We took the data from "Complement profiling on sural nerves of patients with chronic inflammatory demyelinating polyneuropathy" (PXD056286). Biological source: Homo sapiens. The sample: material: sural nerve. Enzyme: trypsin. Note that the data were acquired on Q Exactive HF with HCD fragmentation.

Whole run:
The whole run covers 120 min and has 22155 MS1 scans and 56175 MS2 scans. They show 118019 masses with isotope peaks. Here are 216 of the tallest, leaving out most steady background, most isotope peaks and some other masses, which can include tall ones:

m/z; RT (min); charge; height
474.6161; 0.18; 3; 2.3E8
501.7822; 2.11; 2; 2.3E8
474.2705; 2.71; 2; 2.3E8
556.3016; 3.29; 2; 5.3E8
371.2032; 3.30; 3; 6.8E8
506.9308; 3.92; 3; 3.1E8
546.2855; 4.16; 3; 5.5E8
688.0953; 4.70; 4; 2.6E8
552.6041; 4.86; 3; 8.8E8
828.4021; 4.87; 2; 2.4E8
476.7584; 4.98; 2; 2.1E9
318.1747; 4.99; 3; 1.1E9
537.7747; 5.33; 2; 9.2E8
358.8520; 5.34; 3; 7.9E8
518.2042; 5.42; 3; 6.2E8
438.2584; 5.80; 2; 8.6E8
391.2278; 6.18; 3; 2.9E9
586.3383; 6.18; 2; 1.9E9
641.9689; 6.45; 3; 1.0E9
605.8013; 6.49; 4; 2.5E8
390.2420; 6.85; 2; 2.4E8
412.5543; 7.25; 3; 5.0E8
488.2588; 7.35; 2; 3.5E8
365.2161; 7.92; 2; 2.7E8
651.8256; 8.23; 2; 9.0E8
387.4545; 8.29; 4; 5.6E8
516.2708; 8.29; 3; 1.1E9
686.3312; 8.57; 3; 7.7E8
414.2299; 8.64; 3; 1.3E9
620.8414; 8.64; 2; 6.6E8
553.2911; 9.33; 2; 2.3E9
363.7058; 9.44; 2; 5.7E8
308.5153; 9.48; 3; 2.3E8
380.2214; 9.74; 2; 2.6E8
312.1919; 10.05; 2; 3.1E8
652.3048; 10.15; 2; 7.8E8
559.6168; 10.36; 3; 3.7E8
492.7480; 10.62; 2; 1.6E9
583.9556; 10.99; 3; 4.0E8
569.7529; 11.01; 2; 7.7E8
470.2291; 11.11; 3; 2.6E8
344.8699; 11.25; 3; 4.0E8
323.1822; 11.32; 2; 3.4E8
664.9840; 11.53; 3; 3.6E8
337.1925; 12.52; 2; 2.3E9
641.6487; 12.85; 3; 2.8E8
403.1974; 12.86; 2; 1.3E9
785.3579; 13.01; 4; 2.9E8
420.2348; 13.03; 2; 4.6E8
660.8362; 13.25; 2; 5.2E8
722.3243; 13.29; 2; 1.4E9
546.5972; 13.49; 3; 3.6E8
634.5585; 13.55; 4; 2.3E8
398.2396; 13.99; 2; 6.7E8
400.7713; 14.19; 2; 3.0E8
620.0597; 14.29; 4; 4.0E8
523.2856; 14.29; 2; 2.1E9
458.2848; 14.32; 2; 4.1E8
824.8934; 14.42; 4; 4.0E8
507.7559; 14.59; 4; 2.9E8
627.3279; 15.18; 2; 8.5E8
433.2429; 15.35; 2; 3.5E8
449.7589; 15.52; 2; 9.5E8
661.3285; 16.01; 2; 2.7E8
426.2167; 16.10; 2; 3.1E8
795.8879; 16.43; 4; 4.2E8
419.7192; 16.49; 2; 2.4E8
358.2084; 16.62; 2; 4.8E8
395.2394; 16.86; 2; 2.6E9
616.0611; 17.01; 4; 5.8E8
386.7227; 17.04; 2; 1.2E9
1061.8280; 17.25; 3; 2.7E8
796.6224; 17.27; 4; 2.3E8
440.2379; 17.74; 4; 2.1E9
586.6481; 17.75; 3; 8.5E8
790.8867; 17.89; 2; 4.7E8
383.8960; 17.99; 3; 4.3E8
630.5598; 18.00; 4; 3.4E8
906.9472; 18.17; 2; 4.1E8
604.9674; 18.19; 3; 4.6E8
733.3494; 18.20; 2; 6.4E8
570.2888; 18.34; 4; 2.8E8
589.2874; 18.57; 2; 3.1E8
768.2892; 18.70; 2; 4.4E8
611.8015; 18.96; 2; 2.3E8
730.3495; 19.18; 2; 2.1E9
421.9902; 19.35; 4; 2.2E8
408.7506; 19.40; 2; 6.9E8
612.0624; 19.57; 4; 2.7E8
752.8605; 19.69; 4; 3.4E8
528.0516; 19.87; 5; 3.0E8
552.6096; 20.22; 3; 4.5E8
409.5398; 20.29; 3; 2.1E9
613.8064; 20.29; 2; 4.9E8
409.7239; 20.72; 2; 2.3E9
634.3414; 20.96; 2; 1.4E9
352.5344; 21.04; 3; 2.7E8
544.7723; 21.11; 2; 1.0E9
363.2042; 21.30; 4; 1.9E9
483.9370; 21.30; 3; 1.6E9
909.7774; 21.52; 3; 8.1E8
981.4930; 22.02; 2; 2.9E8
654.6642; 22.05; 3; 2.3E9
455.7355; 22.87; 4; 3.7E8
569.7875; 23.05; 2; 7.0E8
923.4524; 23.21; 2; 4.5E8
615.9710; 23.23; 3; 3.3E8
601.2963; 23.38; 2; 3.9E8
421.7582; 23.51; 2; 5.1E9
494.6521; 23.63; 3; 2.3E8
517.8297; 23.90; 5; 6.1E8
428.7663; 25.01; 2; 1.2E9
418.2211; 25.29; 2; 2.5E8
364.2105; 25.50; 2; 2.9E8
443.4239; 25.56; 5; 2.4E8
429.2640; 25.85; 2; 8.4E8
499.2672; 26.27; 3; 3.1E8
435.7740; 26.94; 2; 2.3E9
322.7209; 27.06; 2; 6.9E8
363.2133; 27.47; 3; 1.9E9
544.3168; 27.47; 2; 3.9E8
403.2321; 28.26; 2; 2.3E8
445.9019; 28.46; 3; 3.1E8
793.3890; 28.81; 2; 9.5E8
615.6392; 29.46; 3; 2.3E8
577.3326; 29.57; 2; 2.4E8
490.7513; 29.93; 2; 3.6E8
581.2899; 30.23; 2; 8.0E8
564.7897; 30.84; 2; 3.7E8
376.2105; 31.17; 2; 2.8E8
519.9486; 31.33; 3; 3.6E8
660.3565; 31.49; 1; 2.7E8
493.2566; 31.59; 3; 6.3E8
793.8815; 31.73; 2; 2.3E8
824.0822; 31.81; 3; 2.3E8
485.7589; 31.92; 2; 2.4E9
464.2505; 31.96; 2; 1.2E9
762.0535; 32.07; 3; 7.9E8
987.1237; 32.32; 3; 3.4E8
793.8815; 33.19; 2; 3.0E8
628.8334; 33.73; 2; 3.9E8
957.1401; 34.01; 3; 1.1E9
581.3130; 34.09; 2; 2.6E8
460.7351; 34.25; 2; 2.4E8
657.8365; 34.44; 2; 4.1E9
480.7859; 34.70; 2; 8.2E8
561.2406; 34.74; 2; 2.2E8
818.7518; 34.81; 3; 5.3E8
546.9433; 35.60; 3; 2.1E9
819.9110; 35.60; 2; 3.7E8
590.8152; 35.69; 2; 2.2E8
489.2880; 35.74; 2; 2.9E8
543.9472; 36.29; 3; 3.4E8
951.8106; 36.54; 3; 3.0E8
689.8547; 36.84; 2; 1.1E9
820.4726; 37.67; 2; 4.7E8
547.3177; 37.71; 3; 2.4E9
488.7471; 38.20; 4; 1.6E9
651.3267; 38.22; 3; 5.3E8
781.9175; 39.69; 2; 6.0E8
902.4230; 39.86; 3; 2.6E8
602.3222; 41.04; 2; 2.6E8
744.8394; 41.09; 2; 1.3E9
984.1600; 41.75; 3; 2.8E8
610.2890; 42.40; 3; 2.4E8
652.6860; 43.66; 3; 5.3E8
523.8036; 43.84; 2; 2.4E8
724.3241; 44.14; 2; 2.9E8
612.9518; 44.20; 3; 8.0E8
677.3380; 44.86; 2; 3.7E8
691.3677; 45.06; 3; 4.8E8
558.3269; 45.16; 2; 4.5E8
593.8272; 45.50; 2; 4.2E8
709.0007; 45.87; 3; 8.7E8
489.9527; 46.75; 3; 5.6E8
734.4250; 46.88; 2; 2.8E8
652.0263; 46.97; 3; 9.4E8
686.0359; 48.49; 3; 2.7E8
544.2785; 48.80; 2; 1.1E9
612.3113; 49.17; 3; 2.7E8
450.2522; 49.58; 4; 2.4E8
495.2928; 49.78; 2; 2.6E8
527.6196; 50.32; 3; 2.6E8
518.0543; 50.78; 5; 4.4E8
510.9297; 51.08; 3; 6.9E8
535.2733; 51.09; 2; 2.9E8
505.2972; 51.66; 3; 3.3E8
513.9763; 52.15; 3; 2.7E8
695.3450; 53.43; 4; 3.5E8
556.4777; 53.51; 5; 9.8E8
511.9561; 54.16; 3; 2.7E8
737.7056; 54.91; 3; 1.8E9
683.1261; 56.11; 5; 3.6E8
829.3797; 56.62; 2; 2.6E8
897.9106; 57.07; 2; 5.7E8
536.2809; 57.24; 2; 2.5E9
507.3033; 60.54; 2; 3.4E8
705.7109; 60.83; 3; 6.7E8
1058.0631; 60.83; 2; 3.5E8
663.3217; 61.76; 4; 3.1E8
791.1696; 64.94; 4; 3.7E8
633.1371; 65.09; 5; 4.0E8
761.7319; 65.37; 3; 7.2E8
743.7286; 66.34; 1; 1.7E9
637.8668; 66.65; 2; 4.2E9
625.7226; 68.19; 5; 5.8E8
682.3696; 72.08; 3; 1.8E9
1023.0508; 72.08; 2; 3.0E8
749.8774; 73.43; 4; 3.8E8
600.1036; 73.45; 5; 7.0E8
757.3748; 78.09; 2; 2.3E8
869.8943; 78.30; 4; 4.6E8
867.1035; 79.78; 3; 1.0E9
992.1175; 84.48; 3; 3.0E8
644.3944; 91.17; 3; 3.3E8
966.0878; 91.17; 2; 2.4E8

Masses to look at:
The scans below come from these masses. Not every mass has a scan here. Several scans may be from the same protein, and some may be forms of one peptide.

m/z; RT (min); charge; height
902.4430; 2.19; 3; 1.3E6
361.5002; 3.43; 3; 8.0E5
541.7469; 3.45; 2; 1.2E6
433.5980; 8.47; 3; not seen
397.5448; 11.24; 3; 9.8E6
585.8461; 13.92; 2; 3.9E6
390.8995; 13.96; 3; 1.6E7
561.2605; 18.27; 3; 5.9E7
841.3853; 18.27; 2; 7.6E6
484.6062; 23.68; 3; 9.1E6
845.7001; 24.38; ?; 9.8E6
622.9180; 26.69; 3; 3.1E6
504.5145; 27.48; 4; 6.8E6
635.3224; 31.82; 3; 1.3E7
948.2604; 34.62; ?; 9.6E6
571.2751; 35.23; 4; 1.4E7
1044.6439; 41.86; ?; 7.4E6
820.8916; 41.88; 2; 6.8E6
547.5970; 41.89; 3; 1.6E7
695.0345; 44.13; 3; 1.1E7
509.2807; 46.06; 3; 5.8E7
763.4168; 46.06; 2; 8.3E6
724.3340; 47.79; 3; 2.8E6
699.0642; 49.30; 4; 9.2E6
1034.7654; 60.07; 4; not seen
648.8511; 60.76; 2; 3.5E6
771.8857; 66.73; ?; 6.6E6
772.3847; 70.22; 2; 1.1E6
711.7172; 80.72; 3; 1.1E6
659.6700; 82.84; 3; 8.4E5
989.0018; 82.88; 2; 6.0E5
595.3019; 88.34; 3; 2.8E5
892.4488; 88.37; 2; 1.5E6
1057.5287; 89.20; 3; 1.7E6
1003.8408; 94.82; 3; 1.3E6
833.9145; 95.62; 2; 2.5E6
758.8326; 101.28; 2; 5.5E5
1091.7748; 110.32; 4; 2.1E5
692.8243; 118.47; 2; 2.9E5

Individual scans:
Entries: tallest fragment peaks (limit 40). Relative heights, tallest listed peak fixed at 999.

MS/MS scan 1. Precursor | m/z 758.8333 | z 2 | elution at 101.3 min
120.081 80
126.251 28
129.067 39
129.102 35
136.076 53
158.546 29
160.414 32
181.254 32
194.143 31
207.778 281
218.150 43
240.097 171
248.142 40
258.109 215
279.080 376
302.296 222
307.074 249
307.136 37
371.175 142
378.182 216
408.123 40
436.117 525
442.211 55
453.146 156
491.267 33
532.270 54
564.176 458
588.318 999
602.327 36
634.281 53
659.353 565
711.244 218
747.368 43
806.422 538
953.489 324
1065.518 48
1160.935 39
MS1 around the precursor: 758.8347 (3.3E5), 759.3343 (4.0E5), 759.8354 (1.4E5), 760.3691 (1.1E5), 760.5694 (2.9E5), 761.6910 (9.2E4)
Proposed peptide: C[Pyro-carbamidomethyl]YEQFFAPLC[Carbamidomethyl]AK
Assignment confidence: 75%
Runners-up: something else [25%]
Annotated peaks:
m/z 120.081: imm F
m/z 129.102: y1-H2O
m/z 136.076: imm Y
m/z 218.150: y2
m/z 240.097: internal-EQ-H2O
m/z 258.109: internal-EQ
m/z 279.080: a2
m/z 307.074: b2
m/z 371.175: internal-PLC[Carbamidomethyl]
m/z 378.182: y3
m/z 408.123: a3
m/z 436.117: b3
m/z 442.211: internal-APLC[Carbamidomethyl]
m/z 491.267: y4
m/z 564.176: b4
m/z 588.318: y5
m/z 659.353: y6
m/z 711.244: b5
m/z 806.422: y7
m/z 953.489: y8

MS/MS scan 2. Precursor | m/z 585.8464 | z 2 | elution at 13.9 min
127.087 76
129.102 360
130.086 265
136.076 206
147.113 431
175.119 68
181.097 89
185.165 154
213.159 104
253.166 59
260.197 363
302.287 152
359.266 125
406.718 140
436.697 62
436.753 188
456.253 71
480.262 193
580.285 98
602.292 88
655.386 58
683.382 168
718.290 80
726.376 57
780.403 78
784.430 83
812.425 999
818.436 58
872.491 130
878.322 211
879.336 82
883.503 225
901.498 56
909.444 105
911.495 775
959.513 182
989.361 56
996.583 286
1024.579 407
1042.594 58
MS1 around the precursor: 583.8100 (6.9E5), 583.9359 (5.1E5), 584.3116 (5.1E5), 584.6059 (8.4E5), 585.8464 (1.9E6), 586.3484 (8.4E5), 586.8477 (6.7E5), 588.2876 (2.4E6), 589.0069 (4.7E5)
Proposed peptide: IREGQVEVLK
Assignment confidence: 99%
Annotated peaks:
m/z 129.102: y1-H2O
m/z 130.086: y1-NH3
m/z 147.113: y1
m/z 185.165: internal-VL-CO
m/z 213.159: internal-VL
m/z 253.166: b2-NH3
m/z 260.197: y2
m/z 359.266: y3
m/z 406.718: b7++
m/z 456.253: b4
m/z 655.386: a6
m/z 683.382: b6
m/z 784.430: a7
m/z 812.425: b7
m/z 883.503: a8
m/z 901.498: y8
m/z 911.495: b8
m/z 996.583: a9
m/z 1024.579: b9

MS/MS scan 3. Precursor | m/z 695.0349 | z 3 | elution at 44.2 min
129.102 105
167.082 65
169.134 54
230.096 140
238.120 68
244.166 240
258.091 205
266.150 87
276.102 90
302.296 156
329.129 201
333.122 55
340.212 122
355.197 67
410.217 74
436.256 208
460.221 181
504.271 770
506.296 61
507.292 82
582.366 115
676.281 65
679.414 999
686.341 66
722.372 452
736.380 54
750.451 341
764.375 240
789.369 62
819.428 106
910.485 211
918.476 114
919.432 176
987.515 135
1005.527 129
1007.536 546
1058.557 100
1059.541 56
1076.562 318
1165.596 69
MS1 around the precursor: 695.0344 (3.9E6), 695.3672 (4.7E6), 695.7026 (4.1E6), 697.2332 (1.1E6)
Proposed peptide: KTYITDPVSAPC[Carbamidomethyl]APPLQPK
Assignment confidence: 99%
Annotated peaks:
m/z 129.102: y1-H2O
m/z 230.096: internal-PC[Carbamidomethyl]-CO
m/z 244.166: y2
m/z 258.091: internal-PC[Carbamidomethyl]
m/z 266.150: internal-APP
m/z 329.129: internal-APC[Carbamidomethyl]
m/z 340.212: y6++
m/z 355.197: y3-NH3
m/z 410.217: b7++
m/z 436.256: internal-PPLQ
m/z 504.271: y9++
m/z 506.296: b4
m/z 582.366: y5
m/z 679.414: y6
m/z 722.372: b6
m/z 750.451: y7
m/z 819.428: b7
m/z 910.485: y8
m/z 987.515: b9-H2O
m/z 1005.527: b9
m/z 1007.536: y9
m/z 1058.557: b10-H2O
m/z 1059.541: b10-NH3
m/z 1076.562: b10
m/z 1165.596: y11

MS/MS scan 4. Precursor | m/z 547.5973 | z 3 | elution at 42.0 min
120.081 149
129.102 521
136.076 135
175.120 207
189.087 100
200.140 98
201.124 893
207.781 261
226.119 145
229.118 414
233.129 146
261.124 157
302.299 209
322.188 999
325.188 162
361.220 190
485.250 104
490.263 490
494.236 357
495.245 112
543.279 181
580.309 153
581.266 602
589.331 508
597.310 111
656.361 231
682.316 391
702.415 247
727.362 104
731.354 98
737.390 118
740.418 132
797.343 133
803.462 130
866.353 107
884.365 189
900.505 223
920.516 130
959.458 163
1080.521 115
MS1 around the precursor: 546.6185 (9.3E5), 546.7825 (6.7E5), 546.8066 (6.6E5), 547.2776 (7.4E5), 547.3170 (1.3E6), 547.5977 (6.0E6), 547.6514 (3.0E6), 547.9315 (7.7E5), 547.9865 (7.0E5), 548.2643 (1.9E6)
Proposed peptide: DLAKDITSDTSGDFR
Assignment confidence: 99%
Annotated peaks:
m/z 120.081: imm F
m/z 175.120: y1
m/z 189.087: internal-TS
m/z 200.140: internal-AK
m/z 201.124: a2
m/z 229.118: b2
m/z 322.188: y2
m/z 494.236: y4
m/z 543.279: b5
m/z 581.266: y5
m/z 656.361: b6
m/z 682.316: y6
m/z 797.343: y7
Apparently also in the isolation window: KVPQVSTPTLVEVSR, charge 3, m/z 547.32; its peaks: y3 361.220, y4 490.263, y5 589.331, y6 702.415, y7 803.462

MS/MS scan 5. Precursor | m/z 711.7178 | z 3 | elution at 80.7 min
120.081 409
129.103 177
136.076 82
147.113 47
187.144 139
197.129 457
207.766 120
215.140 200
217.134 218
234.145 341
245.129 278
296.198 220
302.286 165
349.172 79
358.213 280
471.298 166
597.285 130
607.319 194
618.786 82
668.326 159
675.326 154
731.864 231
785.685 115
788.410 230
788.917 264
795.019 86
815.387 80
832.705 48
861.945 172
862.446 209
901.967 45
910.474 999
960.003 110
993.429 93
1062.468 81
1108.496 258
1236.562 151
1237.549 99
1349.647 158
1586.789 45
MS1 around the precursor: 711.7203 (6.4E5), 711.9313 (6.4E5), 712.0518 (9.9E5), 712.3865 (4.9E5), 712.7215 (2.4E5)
Proposed peptide: LTVPFLLLQGSADRLC[Carbamidomethyl]DSK
Assignment confidence: 99%
Annotated peaks:
m/z 120.081: imm F
m/z 129.103: y1-H2O
m/z 147.113: y1
m/z 187.144: a2
m/z 197.129: b2-H2O
m/z 215.140: b2
m/z 217.134: internal-PF-CO
m/z 234.145: y2
m/z 245.129: internal-PF
m/z 296.198: b3-H2O
m/z 349.172: y3
m/z 358.213: internal-PFL
m/z 471.298: internal-PFLL
m/z 607.319: y16+++
m/z 618.786: y11++
m/z 675.326: y12++
m/z 731.864: y13++
m/z 788.410: y14++
m/z 788.917: y14++ M+1
m/z 861.945: y15++
m/z 862.446: y15++ M+1
m/z 901.967: y16-NH3++
m/z 910.474: y16++
m/z 960.003: y17++
m/z 1108.496: y10
m/z 1236.562: y11
m/z 1349.647: y12

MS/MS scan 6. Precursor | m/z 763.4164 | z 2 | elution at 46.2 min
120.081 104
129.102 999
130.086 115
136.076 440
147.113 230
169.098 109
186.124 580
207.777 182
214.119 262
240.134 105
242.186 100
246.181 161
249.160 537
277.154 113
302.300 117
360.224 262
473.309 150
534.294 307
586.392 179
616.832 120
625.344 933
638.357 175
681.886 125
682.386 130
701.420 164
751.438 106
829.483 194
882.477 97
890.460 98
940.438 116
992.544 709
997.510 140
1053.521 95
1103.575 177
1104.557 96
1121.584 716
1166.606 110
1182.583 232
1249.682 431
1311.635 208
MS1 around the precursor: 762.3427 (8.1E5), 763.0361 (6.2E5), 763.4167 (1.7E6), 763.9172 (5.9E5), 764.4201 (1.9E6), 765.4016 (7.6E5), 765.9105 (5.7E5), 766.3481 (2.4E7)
Proposed peptide: YLKEYQDLLNVK
Assignment confidence: 99%
Annotated peaks:
m/z 129.102: y1-H2O
m/z 130.086: y1-NH3
m/z 136.076: imm Y
m/z 147.113: y1
m/z 186.124: internal-NV-CO
m/z 214.119: internal-NV
m/z 242.186: internal-LK
m/z 246.181: y2
m/z 249.160: a2
m/z 277.154: b2
m/z 360.224: y3
m/z 473.309: y4
m/z 534.294: b4
m/z 586.392: y5
m/z 616.832: y10-NH3++
m/z 625.344: y10++
m/z 681.886: y11++
m/z 682.386: y11++ M+1
m/z 701.420: y6
m/z 829.483: y7
m/z 940.438: b7
m/z 992.544: y8
m/z 1053.521: b8
m/z 1103.575: y9-H2O
m/z 1104.557: y9-NH3
m/z 1121.584: y9
m/z 1166.606: b9
m/z 1249.682: y10

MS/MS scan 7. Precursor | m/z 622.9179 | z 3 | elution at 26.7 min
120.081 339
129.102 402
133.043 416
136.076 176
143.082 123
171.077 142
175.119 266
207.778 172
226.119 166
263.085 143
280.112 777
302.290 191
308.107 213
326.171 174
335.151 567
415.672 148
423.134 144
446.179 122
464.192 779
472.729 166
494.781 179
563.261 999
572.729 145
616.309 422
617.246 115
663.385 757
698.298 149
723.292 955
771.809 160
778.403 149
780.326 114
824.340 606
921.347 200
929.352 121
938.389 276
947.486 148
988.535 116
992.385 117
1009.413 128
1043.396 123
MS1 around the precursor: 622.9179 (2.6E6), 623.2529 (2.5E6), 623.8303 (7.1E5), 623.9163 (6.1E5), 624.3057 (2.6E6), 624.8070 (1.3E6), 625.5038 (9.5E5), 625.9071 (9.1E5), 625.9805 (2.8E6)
Proposed peptide: C[Carbamidomethyl]FDKFC[Carbamidomethyl]ANTC[Carbamidomethyl]VEC[Carbamidomethyl]R
Assignment confidence: 99%
Annotated peaks:
m/z 120.081: imm F
m/z 133.043: a1
m/z 175.119: y1
m/z 280.112: a2
m/z 308.107: b2
m/z 335.151: y2
m/z 423.134: b3
m/z 446.179: y3-H2O
m/z 464.192: y3
m/z 563.261: y4
m/z 572.729: b9++
m/z 617.246: parent-NH3+++
m/z 698.298: b5
m/z 723.292: y5
m/z 771.809: y12-NH3++
m/z 780.326: y12++
m/z 824.340: y6
m/z 938.389: y7
m/z 992.385: y8-NH3
m/z 1009.413: y8

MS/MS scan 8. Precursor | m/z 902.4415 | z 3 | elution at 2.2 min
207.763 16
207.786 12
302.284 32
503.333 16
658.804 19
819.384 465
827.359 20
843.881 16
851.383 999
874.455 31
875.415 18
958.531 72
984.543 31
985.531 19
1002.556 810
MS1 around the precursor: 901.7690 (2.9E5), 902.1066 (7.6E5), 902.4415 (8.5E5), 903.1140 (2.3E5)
Proposed peptide: unidentified

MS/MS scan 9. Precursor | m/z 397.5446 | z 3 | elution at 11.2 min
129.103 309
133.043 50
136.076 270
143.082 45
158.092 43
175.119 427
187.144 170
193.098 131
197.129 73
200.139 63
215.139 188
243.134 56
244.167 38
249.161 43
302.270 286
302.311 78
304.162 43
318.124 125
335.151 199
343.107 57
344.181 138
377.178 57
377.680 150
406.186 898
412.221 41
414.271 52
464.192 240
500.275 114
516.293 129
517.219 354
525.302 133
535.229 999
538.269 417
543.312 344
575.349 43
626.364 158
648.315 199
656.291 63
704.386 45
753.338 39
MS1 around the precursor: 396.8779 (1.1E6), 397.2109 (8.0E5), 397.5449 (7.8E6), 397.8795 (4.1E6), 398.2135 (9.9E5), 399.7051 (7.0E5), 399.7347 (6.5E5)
Proposed peptide: AKTLEIEAC[Carbamidomethyl]R
Assignment confidence: 99%
Annotated peaks:
m/z 133.043: imm C(cam)
m/z 158.092: y1-NH3
m/z 175.119: y1
m/z 187.144: internal-TL-CO
m/z 197.129: internal-TL-H2O
m/z 200.139: b2
m/z 215.139: internal-TL
m/z 243.134: internal-LE
m/z 318.124: y2-NH3
m/z 335.151: y2
m/z 344.181: internal-TLE
m/z 406.186: y3
m/z 414.271: b4
m/z 517.219: y4-H2O
m/z 525.302: b5-H2O
m/z 535.229: y4
m/z 543.312: b5
m/z 648.315: y5

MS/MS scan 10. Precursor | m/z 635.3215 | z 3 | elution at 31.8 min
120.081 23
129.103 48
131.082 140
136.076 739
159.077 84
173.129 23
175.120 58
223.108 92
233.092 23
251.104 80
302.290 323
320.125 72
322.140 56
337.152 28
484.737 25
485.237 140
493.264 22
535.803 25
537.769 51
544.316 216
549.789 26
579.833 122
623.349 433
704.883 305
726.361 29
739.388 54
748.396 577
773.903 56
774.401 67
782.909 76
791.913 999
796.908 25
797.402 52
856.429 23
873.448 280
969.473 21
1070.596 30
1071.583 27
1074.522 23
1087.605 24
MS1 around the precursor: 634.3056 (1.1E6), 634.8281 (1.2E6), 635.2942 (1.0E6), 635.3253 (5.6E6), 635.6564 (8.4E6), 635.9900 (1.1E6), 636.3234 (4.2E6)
Proposed peptide: SAYSSYSAPVSSSLSVRR
Assignment confidence: 90%
Annotated peaks:
m/z 131.082: a2
m/z 136.076: imm Y
m/z 159.077: b2
m/z 175.120: y1
m/z 223.108: internal-YS-CO
m/z 233.092: internal-YS-H2O
m/z 251.104: internal-YS
m/z 322.140: b3
m/z 535.803: y10-NH3++
m/z 544.316: y10++
m/z 579.833: y11++
m/z 623.349: y12++
m/z 704.883: y13++
m/z 739.388: y14-H2O++
m/z 748.396: y14++
m/z 782.909: y15-H2O++
m/z 791.913: y15++
m/z 856.429: b17-H2O++
m/z 873.448: y16++
m/z 1070.596: y10-NH3

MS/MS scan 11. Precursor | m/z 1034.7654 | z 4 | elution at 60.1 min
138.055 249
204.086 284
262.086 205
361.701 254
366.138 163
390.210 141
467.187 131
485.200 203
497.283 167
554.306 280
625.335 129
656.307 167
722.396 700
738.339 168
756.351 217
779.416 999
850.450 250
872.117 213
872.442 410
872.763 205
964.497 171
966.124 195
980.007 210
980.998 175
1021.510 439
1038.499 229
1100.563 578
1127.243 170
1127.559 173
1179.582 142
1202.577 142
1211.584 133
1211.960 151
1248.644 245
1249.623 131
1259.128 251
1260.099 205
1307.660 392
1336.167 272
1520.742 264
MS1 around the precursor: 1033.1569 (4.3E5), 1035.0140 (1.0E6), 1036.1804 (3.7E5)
Proposed peptide: not identified

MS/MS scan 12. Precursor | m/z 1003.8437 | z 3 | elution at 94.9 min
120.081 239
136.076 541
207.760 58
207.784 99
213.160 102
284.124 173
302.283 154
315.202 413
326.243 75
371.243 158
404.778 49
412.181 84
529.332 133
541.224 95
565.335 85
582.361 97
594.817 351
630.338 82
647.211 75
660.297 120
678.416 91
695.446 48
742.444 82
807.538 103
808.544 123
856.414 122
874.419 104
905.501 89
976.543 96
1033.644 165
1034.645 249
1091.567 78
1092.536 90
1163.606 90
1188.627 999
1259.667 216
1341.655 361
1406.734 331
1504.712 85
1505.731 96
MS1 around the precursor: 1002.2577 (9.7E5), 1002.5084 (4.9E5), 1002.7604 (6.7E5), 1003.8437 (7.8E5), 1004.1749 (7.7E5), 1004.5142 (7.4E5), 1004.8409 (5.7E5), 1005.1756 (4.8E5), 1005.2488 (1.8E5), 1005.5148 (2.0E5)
Proposed peptide: LVIANALTEDEGDYVFAPDAYNVTLPAK
Assignment confidence: 99%
Annotated peaks:
m/z 120.081: imm F
m/z 136.076: imm Y
m/z 213.160: b2
m/z 284.124: internal-APD
m/z 315.202: y3
m/z 326.243: b3
m/z 529.332: y5
m/z 565.335: b6-NH3
m/z 582.361: b6
m/z 594.817: y11++
m/z 630.338: y12++
m/z 660.297: internal-PDAYNV
m/z 678.416: b7-NH3
m/z 695.446: b7
m/z 742.444: y7
m/z 905.501: y8
m/z 976.543: y9
m/z 1091.567: y10
m/z 1188.627: y11
m/z 1259.667: y12
m/z 1341.655: b13
m/z 1406.734: y13
m/z 1504.712: b14

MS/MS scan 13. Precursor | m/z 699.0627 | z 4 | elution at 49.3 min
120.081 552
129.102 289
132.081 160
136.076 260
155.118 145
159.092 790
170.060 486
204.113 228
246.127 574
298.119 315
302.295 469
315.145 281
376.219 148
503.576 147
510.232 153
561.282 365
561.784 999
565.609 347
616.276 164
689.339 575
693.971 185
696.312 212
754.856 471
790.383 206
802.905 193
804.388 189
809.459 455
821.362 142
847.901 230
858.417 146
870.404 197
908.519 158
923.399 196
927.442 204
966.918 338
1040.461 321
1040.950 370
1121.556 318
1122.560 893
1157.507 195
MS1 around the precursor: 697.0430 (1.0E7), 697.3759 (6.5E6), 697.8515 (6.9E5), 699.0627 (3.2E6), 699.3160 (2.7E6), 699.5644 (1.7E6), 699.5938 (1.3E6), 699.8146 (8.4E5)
Proposed peptide: WQEGNVFSC[Trioxidation]SVMHEALHNHYTQK
Assignment confidence: 90%
Annotated peaks:
m/z 120.081: imm F
m/z 129.102: y1-H2O
m/z 136.076: imm Y
m/z 159.092: imm W
m/z 298.119: b2-NH3
m/z 315.145: b2
m/z 376.219: y3
m/z 503.576: y12+++
m/z 565.609: y14+++
m/z 689.339: y11++
m/z 693.971: y17+++
m/z 696.312: b6-H2O
m/z 754.856: y12++
m/z 790.383: y6
m/z 804.388: y13++
m/z 847.901: y14++
m/z 923.399: y15++
m/z 927.442: y7
m/z 966.918: y16++
m/z 1040.461: y17++

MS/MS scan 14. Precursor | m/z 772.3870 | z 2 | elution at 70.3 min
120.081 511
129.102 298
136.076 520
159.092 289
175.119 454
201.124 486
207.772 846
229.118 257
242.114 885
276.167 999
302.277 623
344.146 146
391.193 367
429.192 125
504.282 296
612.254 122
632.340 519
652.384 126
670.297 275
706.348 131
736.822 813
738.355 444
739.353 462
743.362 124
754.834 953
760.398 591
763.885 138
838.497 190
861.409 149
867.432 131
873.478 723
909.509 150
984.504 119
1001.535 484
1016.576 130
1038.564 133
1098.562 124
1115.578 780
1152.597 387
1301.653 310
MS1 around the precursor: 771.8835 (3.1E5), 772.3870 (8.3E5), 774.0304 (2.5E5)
Proposed peptide: [Carbamyl]-AQWNQLQQLDTR
Assignment confidence: 85%
Runners-up: something else [15%]
Annotated peaks:
m/z 159.092: imm W
m/z 175.119: y1
m/z 201.124: internal-LD-CO
m/z 229.118: internal-LD
m/z 276.167: y2
m/z 391.193: y3
m/z 429.192: b3
m/z 504.282: y4
m/z 632.340: y5
m/z 706.348: y11-H2O++
m/z 743.362: y6-NH3
m/z 760.398: y6
m/z 763.885: parent-NH3++
m/z 873.478: y7
m/z 984.504: y8-NH3
m/z 1001.535: y8
m/z 1098.562: y9-NH3
m/z 1115.578: y9
m/z 1301.653: y10

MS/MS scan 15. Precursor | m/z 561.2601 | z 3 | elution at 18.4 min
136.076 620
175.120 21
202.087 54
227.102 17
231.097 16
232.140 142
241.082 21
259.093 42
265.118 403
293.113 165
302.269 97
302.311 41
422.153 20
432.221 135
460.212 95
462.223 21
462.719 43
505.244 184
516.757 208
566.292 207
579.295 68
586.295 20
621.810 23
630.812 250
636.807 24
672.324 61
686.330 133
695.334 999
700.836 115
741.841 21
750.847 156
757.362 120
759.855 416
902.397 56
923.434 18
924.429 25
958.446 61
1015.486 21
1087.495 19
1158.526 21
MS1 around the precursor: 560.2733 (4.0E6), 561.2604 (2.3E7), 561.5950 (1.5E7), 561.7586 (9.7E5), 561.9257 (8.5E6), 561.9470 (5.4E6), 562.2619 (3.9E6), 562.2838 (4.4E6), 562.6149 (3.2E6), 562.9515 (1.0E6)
Proposed peptide: YEEEVLSREDAEGR
Assignment confidence: 99%
Annotated peaks:
m/z 136.076: imm Y
m/z 175.120: y1
m/z 231.097: internal-EE-CO
m/z 232.140: y2
m/z 241.082: internal-EE-H2O
m/z 259.093: internal-EE
m/z 265.118: a2
m/z 293.113: b2
m/z 422.153: b3
m/z 432.221: y4
m/z 460.212: y8++
m/z 516.757: y9++
m/z 566.292: y10++
m/z 621.810: y11-H2O++
m/z 630.812: y11++
m/z 686.330: y12-H2O++
m/z 695.334: y12++
m/z 750.847: y13-H2O++
m/z 759.855: y13++
m/z 902.397: y8-NH3
m/z 1015.486: y9-NH3

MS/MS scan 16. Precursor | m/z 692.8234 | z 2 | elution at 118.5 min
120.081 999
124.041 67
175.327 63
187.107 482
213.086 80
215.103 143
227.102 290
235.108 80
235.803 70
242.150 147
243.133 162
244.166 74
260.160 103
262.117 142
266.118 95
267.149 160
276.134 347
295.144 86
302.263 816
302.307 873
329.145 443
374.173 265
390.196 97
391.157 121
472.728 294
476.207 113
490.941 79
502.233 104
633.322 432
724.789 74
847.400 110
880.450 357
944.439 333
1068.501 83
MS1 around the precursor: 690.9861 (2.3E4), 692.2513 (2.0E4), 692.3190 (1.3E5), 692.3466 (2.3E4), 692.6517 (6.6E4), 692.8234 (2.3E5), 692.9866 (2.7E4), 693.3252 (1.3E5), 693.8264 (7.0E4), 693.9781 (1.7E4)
Proposed peptide: DVNFEFPEFQL
Assignment confidence: 99%
Annotated peaks:
m/z 120.081: imm F
m/z 187.107: a2
m/z 215.103: b2
m/z 242.150: y2-H2O
m/z 243.133: y2-NH3
m/z 260.160: y2
m/z 329.145: b3
m/z 390.196: y3-NH3
m/z 391.157: internal-NFE
m/z 476.207: b4
m/z 633.322: y5

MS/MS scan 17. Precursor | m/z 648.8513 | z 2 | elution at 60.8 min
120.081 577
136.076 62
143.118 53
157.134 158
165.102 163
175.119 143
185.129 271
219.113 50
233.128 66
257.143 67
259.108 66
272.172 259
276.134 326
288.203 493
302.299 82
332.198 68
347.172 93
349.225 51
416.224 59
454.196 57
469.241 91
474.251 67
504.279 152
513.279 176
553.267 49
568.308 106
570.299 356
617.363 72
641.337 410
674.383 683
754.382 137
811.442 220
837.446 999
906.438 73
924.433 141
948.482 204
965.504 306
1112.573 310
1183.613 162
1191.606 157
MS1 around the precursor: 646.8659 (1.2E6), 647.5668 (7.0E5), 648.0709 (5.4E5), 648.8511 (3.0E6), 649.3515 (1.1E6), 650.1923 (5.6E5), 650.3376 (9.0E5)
Proposed peptide: IAFQYGITDLR
Assignment confidence: 99%
Annotated peaks:
m/z 120.081: imm F
m/z 136.076: imm Y
m/z 157.134: a2
m/z 175.119: y1
m/z 185.129: b2
m/z 219.113: internal-AF
m/z 276.134: internal-FQ
m/z 288.203: y2
m/z 332.198: b3
m/z 347.172: internal-AFQ
m/z 474.251: y8-H2O++
m/z 504.279: y4
m/z 617.363: y5
m/z 674.383: y6
m/z 837.446: y7
m/z 948.482: y8-NH3
m/z 965.504: y8
m/z 1112.573: y9
m/z 1183.613: y10

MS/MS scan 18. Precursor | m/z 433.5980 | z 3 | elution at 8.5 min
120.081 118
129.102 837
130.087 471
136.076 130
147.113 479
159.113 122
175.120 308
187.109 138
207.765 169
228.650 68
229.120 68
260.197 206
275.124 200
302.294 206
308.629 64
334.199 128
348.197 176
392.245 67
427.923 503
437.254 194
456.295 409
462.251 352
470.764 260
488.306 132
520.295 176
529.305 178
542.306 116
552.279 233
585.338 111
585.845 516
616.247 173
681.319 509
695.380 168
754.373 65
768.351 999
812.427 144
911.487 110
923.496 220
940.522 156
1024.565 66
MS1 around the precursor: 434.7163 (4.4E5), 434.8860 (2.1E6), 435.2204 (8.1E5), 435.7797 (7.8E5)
Relative to scan 2, the neutral mass is about 128.09 Da heavier. Recurring here: that scan's y1 and y2. Shifted by that mass, divided by the ion's charge: that scan's b7 to 940.522 (b8 here), b7++ to 470.764 (b8++ here).
Proposed peptide: KIREGQVEVLK
Assignment confidence: 99%
Annotated peaks:
m/z 129.102: y1-H2O
m/z 130.087: y1-NH3
m/z 147.113: y1
m/z 229.120: internal-VE
m/z 260.197: y2
m/z 348.197: b6-NH3++
m/z 427.923: parent-NH3+++
m/z 462.251: b8-NH3++
m/z 470.764: b8++
m/z 488.306: y4
m/z 520.295: b9++
m/z 529.305: y9++
m/z 585.845: y10++
m/z 695.380: b6-NH3
m/z 923.496: b8-NH3
m/z 940.522: b8

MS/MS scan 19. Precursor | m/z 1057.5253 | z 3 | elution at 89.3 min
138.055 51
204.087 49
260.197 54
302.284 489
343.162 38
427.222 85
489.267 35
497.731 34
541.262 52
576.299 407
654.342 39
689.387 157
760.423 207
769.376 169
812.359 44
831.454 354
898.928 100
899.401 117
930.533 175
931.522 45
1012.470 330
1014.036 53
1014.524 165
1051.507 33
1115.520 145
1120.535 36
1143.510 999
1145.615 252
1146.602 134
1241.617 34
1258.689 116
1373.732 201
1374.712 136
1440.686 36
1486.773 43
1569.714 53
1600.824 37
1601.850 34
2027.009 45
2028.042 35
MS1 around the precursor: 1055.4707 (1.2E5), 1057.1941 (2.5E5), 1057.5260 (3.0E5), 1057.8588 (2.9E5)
Proposed peptide: RSYSSSSGSLMPSLENLDLSQVAAISNDLK with an M+1 precursor
Assignment confidence: 85%
Runners-up: something else [15%]
Annotated peaks:
m/z 260.197: y2
m/z 343.162: internal-NLD
m/z 427.222: internal-PSLE
m/z 489.267: y4
m/z 497.731: b10-H2O++
m/z 541.262: internal-PSLEN
m/z 576.299: y5
m/z 654.342: internal-PSLENL
m/z 689.387: y6
m/z 760.423: y7
m/z 812.359: b8
m/z 831.454: y8
m/z 898.928: b17++
m/z 899.401: b9
m/z 930.533: y9
m/z 1012.470: b10
m/z 1014.036: y19++
m/z 1051.507: parent-NH3+++
m/z 1115.520: a11
m/z 1120.535: b21++
m/z 1143.510: b11
m/z 1145.615: y11
m/z 1258.689: y12
m/z 1373.732: y13
m/z 1440.686: b14
m/z 1569.714: b15
m/z 1600.824: y15

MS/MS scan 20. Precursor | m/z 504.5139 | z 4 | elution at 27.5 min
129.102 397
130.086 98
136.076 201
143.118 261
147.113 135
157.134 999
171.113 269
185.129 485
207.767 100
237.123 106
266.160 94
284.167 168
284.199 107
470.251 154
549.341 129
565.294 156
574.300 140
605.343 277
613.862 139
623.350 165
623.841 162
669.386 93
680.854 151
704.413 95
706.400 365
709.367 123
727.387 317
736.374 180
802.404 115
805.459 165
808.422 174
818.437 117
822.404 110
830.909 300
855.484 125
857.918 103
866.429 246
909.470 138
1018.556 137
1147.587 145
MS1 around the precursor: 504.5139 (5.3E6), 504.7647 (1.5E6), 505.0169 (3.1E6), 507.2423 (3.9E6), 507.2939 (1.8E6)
Proposed peptide: AIVAGDQNVEYKGTVWHK
Assignment confidence: 99%
Annotated peaks:
m/z 129.102: y1-H2O
m/z 130.086: y1-NH3
m/z 136.076: imm Y
m/z 143.118: internal-VA-CO
m/z 147.113: y1
m/z 157.134: a2
m/z 171.113: internal-VA
m/z 185.129: b2
m/z 266.160: y2-H2O
m/z 284.167: y2
m/z 284.199: b3
m/z 470.251: y3
m/z 565.294: y9-H2O++
m/z 574.300: y9++
m/z 623.841: y10++
m/z 680.854: y11++
m/z 709.367: y6-H2O
m/z 727.387: y6
m/z 736.374: y12-NH3++
m/z 802.404: y13++
m/z 822.404: y14-NH3++
m/z 830.909: y14++
m/z 855.484: y7
m/z 857.918: b16-NH3++
m/z 866.429: b16++
m/z 1018.556: y8
m/z 1147.587: y9

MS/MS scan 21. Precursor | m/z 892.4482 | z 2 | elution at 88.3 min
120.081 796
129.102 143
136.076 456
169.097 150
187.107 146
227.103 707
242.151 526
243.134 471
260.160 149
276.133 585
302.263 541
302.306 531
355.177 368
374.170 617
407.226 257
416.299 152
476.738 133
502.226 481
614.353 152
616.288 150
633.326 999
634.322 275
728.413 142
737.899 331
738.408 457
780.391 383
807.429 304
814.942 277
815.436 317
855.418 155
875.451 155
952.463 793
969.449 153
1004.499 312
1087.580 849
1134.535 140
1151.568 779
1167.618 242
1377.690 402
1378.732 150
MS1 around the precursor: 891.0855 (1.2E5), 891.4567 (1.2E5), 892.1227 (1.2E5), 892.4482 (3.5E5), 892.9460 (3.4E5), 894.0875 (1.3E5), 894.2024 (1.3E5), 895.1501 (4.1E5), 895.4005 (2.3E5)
Against scan 16, this peptide measures about 399.25 Da heavier. Recurring here: that scan's y2 and y5. Shifted by that mass: scan 16's b2 to 614.353 (b6 here), b4 to 875.451 (b8 here).
Proposed peptide: LTGKDVNFEFPEFQL
Assignment confidence: 90%
Annotated peaks:
m/z 120.081: imm F
m/z 242.151: y2-H2O
m/z 243.134: y2-NH3
m/z 260.160: y2
m/z 374.170: internal-EFP
m/z 407.226: y3
m/z 502.226: internal-PEFQ
m/z 614.353: b6
m/z 616.288: y5-NH3
m/z 633.326: y5
m/z 780.391: y6
m/z 875.451: b8
m/z 1004.499: b9
m/z 1134.535: b10-NH3
m/z 1151.568: b10
m/z 1377.690: b12

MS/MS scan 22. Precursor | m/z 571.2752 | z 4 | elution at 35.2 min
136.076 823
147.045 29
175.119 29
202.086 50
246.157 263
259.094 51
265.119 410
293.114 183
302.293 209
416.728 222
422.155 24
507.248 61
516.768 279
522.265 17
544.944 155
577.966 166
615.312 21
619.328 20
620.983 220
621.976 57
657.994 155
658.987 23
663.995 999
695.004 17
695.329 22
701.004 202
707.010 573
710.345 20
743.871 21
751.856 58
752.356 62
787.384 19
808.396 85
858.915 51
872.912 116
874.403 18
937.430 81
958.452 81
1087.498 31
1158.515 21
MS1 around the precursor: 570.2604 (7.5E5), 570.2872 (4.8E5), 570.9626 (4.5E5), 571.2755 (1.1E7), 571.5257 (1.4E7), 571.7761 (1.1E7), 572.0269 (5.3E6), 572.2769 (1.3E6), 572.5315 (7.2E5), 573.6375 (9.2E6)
Relative to scan 15, this peptide measures about 600.31 Da heavier. The peaks in common include scan 15's b2, b3 and y1.
Proposed peptide: YEEEVLSREDAEGRLMEAR
Assignment confidence: 99%
Annotated peaks:
m/z 136.076: imm Y
m/z 175.119: y1
m/z 246.157: y2
m/z 259.094: internal-EE
m/z 265.119: a2
m/z 293.114: b2
m/z 416.728: y7++
m/z 422.155: b3
m/z 507.248: y13+++
m/z 516.768: y9++
m/z 544.944: y14+++
m/z 577.966: y15+++
m/z 619.328: y5
m/z 620.983: y16+++
m/z 663.995: y17+++
m/z 707.010: y18+++
m/z 751.856: y13-NH3++
m/z 752.356: y13-NH3++ M+1
m/z 808.396: y14-NH3++

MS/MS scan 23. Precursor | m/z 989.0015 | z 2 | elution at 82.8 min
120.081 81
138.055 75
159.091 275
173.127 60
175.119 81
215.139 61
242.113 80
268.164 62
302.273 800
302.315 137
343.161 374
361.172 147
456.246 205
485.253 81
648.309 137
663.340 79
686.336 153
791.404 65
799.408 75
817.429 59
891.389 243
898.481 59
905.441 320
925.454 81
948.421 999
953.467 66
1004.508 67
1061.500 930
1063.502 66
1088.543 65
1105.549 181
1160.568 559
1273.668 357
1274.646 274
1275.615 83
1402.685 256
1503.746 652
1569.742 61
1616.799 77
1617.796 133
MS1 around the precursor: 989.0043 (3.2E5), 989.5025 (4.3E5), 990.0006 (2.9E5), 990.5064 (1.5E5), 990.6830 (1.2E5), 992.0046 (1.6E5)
Proposed peptide: TSATITELVIGNEYYFR
Assignment confidence: 99%
Annotated peaks:
m/z 120.081: imm F
m/z 175.119: y1
m/z 215.139: internal-TI
m/z 242.113: b3-H2O
m/z 343.161: b4-H2O
m/z 361.172: b4
m/z 456.246: b5-H2O
m/z 485.253: y3
m/z 648.309: y4
m/z 686.336: b7-H2O
m/z 799.408: b8-H2O
m/z 817.429: b8
m/z 891.389: y6
m/z 898.481: b9-H2O
m/z 948.421: y7
m/z 1061.500: y8
m/z 1160.568: y9
m/z 1273.668: y10
m/z 1402.685: y11
m/z 1503.746: y12

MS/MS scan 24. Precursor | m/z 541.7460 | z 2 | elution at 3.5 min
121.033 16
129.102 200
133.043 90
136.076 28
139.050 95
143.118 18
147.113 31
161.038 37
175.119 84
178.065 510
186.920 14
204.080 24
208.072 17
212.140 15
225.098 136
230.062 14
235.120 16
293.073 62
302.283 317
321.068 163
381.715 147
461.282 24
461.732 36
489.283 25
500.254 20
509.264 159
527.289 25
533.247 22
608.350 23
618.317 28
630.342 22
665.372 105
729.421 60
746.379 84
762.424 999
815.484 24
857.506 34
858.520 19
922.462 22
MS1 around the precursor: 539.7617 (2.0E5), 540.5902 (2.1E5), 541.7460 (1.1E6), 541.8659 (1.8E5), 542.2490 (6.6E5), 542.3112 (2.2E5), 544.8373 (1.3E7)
Proposed peptide: C[Carbamidomethyl]C[Carbamidomethyl]PGFTGKR
Assignment confidence: 99%
Annotated peaks:
m/z 133.043: a1
m/z 175.119: y1
m/z 293.073: a2
m/z 321.068: b2
m/z 381.715: y7++
m/z 461.282: y4
m/z 461.732: y8++
m/z 608.350: y5
m/z 665.372: y6
m/z 762.424: y7
m/z 922.462: y8

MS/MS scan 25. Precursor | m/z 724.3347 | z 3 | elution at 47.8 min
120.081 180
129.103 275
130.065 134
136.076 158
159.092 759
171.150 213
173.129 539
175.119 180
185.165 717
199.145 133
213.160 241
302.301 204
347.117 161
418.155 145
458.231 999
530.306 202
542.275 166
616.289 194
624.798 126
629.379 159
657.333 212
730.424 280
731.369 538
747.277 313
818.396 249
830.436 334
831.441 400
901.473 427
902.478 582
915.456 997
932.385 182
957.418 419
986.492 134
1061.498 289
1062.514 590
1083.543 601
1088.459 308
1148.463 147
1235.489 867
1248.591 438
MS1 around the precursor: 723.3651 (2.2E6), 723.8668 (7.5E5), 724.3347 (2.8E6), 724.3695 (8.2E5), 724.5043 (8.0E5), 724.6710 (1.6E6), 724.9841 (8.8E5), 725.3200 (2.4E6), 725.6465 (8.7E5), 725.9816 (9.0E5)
Proposed peptide: C[Pyro-carbamidomethyl]SVC[Carbamidomethyl]KEPIMPAPGQEETVR
Assignment confidence: 35%
Runners-up: something else [65%]
Annotated peaks:
m/z 175.119: y1
m/z 458.231: y8++
m/z 542.275: y10++
m/z 616.289: y5-NH3
m/z 747.277: b6
m/z 818.396: y7
m/z 915.456: y8
m/z 957.418: b8
m/z 986.492: y9
m/z 1083.543: y10
m/z 1088.459: b9

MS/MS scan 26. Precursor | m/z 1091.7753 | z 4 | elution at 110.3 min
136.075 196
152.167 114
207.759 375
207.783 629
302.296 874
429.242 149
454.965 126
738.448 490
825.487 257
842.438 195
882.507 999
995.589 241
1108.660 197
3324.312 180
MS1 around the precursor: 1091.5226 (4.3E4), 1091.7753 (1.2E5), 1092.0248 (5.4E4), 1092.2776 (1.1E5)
Proposed peptide: NSMTFSGPVEDMFGYTVQQYENEEGKWVLIGSPLVGQPK with an M+2 precursor
Assignment confidence: 55%
Runners-up: something else [45%]
Annotated peaks:
m/z 136.075: imm Y
m/z 429.242: y4
m/z 738.448: y7
m/z 825.487: y8
m/z 882.507: y9
m/z 995.589: y10
m/z 1108.660: y11

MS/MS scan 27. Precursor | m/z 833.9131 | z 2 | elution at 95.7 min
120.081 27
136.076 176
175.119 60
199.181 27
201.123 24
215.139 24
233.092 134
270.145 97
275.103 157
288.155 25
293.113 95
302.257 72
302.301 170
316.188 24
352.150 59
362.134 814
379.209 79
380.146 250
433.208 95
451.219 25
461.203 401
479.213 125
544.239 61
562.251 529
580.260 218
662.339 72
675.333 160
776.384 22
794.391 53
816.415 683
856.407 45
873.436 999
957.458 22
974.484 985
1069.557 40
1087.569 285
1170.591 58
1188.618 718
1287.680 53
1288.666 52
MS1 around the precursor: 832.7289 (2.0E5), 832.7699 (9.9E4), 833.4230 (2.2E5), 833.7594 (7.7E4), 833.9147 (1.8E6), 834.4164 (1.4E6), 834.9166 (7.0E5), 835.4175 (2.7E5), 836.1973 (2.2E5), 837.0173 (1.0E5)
Proposed peptide: [Acetyl]-SYSVTLTGPGPWGFR
Assignment confidence: 99%
Annotated peaks:
m/z 120.081: imm F
m/z 136.076: imm Y
m/z 175.119: y1
m/z 201.123: internal-VT
m/z 215.139: internal-TL
m/z 270.145: internal-SVT-H2O
m/z 275.103: b2-H2O
m/z 288.155: internal-SVT
m/z 293.113: b2
m/z 316.188: internal-TLT
m/z 352.150: a3
m/z 362.134: b3-H2O
m/z 379.209: y3
m/z 380.146: b3
m/z 451.219: a4
m/z 461.203: b4-H2O
m/z 479.213: b4
m/z 562.251: b5-H2O
m/z 580.260: b5
m/z 662.339: y5
m/z 675.333: b6-H2O
m/z 776.384: b7-H2O
m/z 794.391: b7
m/z 816.415: y7
m/z 856.407: y8-NH3
m/z 873.436: y8
m/z 957.458: y9-NH3
m/z 974.484: y9
m/z 1069.557: y10-H2O
m/z 1087.569: y10
m/z 1188.618: y11
m/z 1287.680: y12

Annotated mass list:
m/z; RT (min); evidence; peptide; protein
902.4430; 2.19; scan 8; unassigned; -
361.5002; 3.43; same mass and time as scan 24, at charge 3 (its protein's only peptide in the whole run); C[Carbamidomethyl]C[Carbamidomethyl]PGFTGKR; EMILIN3 (rests on one peptide)
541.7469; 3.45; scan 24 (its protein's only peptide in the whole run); C[Carbamidomethyl]C[Carbamidomethyl]PGFTGKR; EMILIN3 (rests on one peptide)
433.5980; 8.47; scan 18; KIREGQVEVLK; CAVIN1
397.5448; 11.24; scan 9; AKTLEIEAC[Carbamidomethyl]R; NEFL
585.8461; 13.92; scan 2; IREGQVEVLK; CAVIN1
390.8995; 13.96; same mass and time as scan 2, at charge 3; IREGQVEVLK; CAVIN1
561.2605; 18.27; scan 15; YEEEVLSREDAEGR; NEFL
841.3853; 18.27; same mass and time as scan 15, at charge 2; YEEEVLSREDAEGR; NEFL
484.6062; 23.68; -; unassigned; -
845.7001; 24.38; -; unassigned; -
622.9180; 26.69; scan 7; C[Carbamidomethyl]FDKFC[Carbamidomethyl]ANTC[Carbamidomethyl]VEC[Carbamidomethyl]R; FHL1
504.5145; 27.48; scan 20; AIVAGDQNVEYKGTVWHK; FHL1
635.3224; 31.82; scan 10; SAYSSYSAPVSSSLSVRR; NEFL
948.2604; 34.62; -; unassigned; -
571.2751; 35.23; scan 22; YEEEVLSREDAEGRLMEAR; NEFL
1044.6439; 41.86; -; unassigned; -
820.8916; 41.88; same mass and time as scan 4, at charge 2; DLAKDITSDTSGDFR; ANXA1
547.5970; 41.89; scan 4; DLAKDITSDTSGDFR; ANXA1
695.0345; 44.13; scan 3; KTYITDPVSAPC[Carbamidomethyl]APPLQPK; LPP
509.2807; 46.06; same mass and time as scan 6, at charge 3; YLKEYQDLLNVK; NEFL
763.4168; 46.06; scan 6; YLKEYQDLLNVK; NEFL
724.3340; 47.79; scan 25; C[Pyro-carbamidomethyl]SVC[Carbamidomethyl]KEPIMPAPGQEETVR (only a guess); LPP, if the peptide is right
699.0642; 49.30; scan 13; WQEGNVFSC[Trioxidation]SVMHEALHNHYTQK; IGHG4
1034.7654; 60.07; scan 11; unassigned; -
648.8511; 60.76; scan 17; IAFQYGITDLR; MYBPC1 (or a close relative)
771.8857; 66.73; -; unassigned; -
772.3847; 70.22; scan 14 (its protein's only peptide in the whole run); [Carbamyl]-AQWNQLQQLDTR; STAT3 (rests on one peptide)
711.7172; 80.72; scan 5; LTVPFLLLQGSADRLC[Carbamidomethyl]DSK; MGLL
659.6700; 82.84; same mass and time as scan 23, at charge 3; TSATITELVIGNEYYFR; MYBPC1
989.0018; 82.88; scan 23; TSATITELVIGNEYYFR; MYBPC1
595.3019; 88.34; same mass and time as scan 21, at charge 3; LTGKDVNFEFPEFQL; RPS7
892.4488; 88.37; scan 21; LTGKDVNFEFPEFQL; RPS7
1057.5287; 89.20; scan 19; RSYSSSSGSLMPSLENLDLSQVAAISNDLK with an M+1 precursor; NEFL
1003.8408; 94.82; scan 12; LVIANALTEDEGDYVFAPDAYNVTLPAK; MYBPC1
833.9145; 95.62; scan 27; [Acetyl]-SYSVTLTGPGPWGFR; LDB3
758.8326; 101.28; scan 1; C[Pyro-carbamidomethyl]YEQFFAPLC[Carbamidomethyl]AK (uncertain); LDB3, if the peptide is right
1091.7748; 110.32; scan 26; NSMTFSGPVEDMFGYTVQQYENEEGKWVLIGSPLVGQPK with an M+2 precursor (uncertain); ITGA1, if the peptide is right
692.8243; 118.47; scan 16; DVNFEFPEFQL; RPS7

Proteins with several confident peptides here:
- Scans 2 and 18: 2 peptides of Caveolae-associated protein 1 (CAVIN1, Q6NZI2). These scans cover residues 327-337 of its 390 residues.
- Scans 6, 9, 10, 15, 19 and 22: 6 peptides of Neurofilament light polypeptide (NEFL, P07196). These scans cover residues 38-84, 178-196, 314-323 and 368-379 of its 543 residues.
- Scans 7 and 20: 2 peptides of Four and a half LIM domains protein 1 (FHL1, Q13642). These scans cover residues 31-44 and 107-124 of its 323 residues.
- Scans 12, 17 and 23: 3 peptides of Myosin-binding protein C, slow-type (MYBPC1, Q00872). These scans cover residues 225-235, 488-515 and 988-1004 of its 1141 residues. 1 of the peptides could also come from a close relative.
- Scans 16 and 21: 2 peptides of Small ribosomal subunit protein eS7 (RPS7, P62081). These scans cover residues 180-194 of its 194 residues.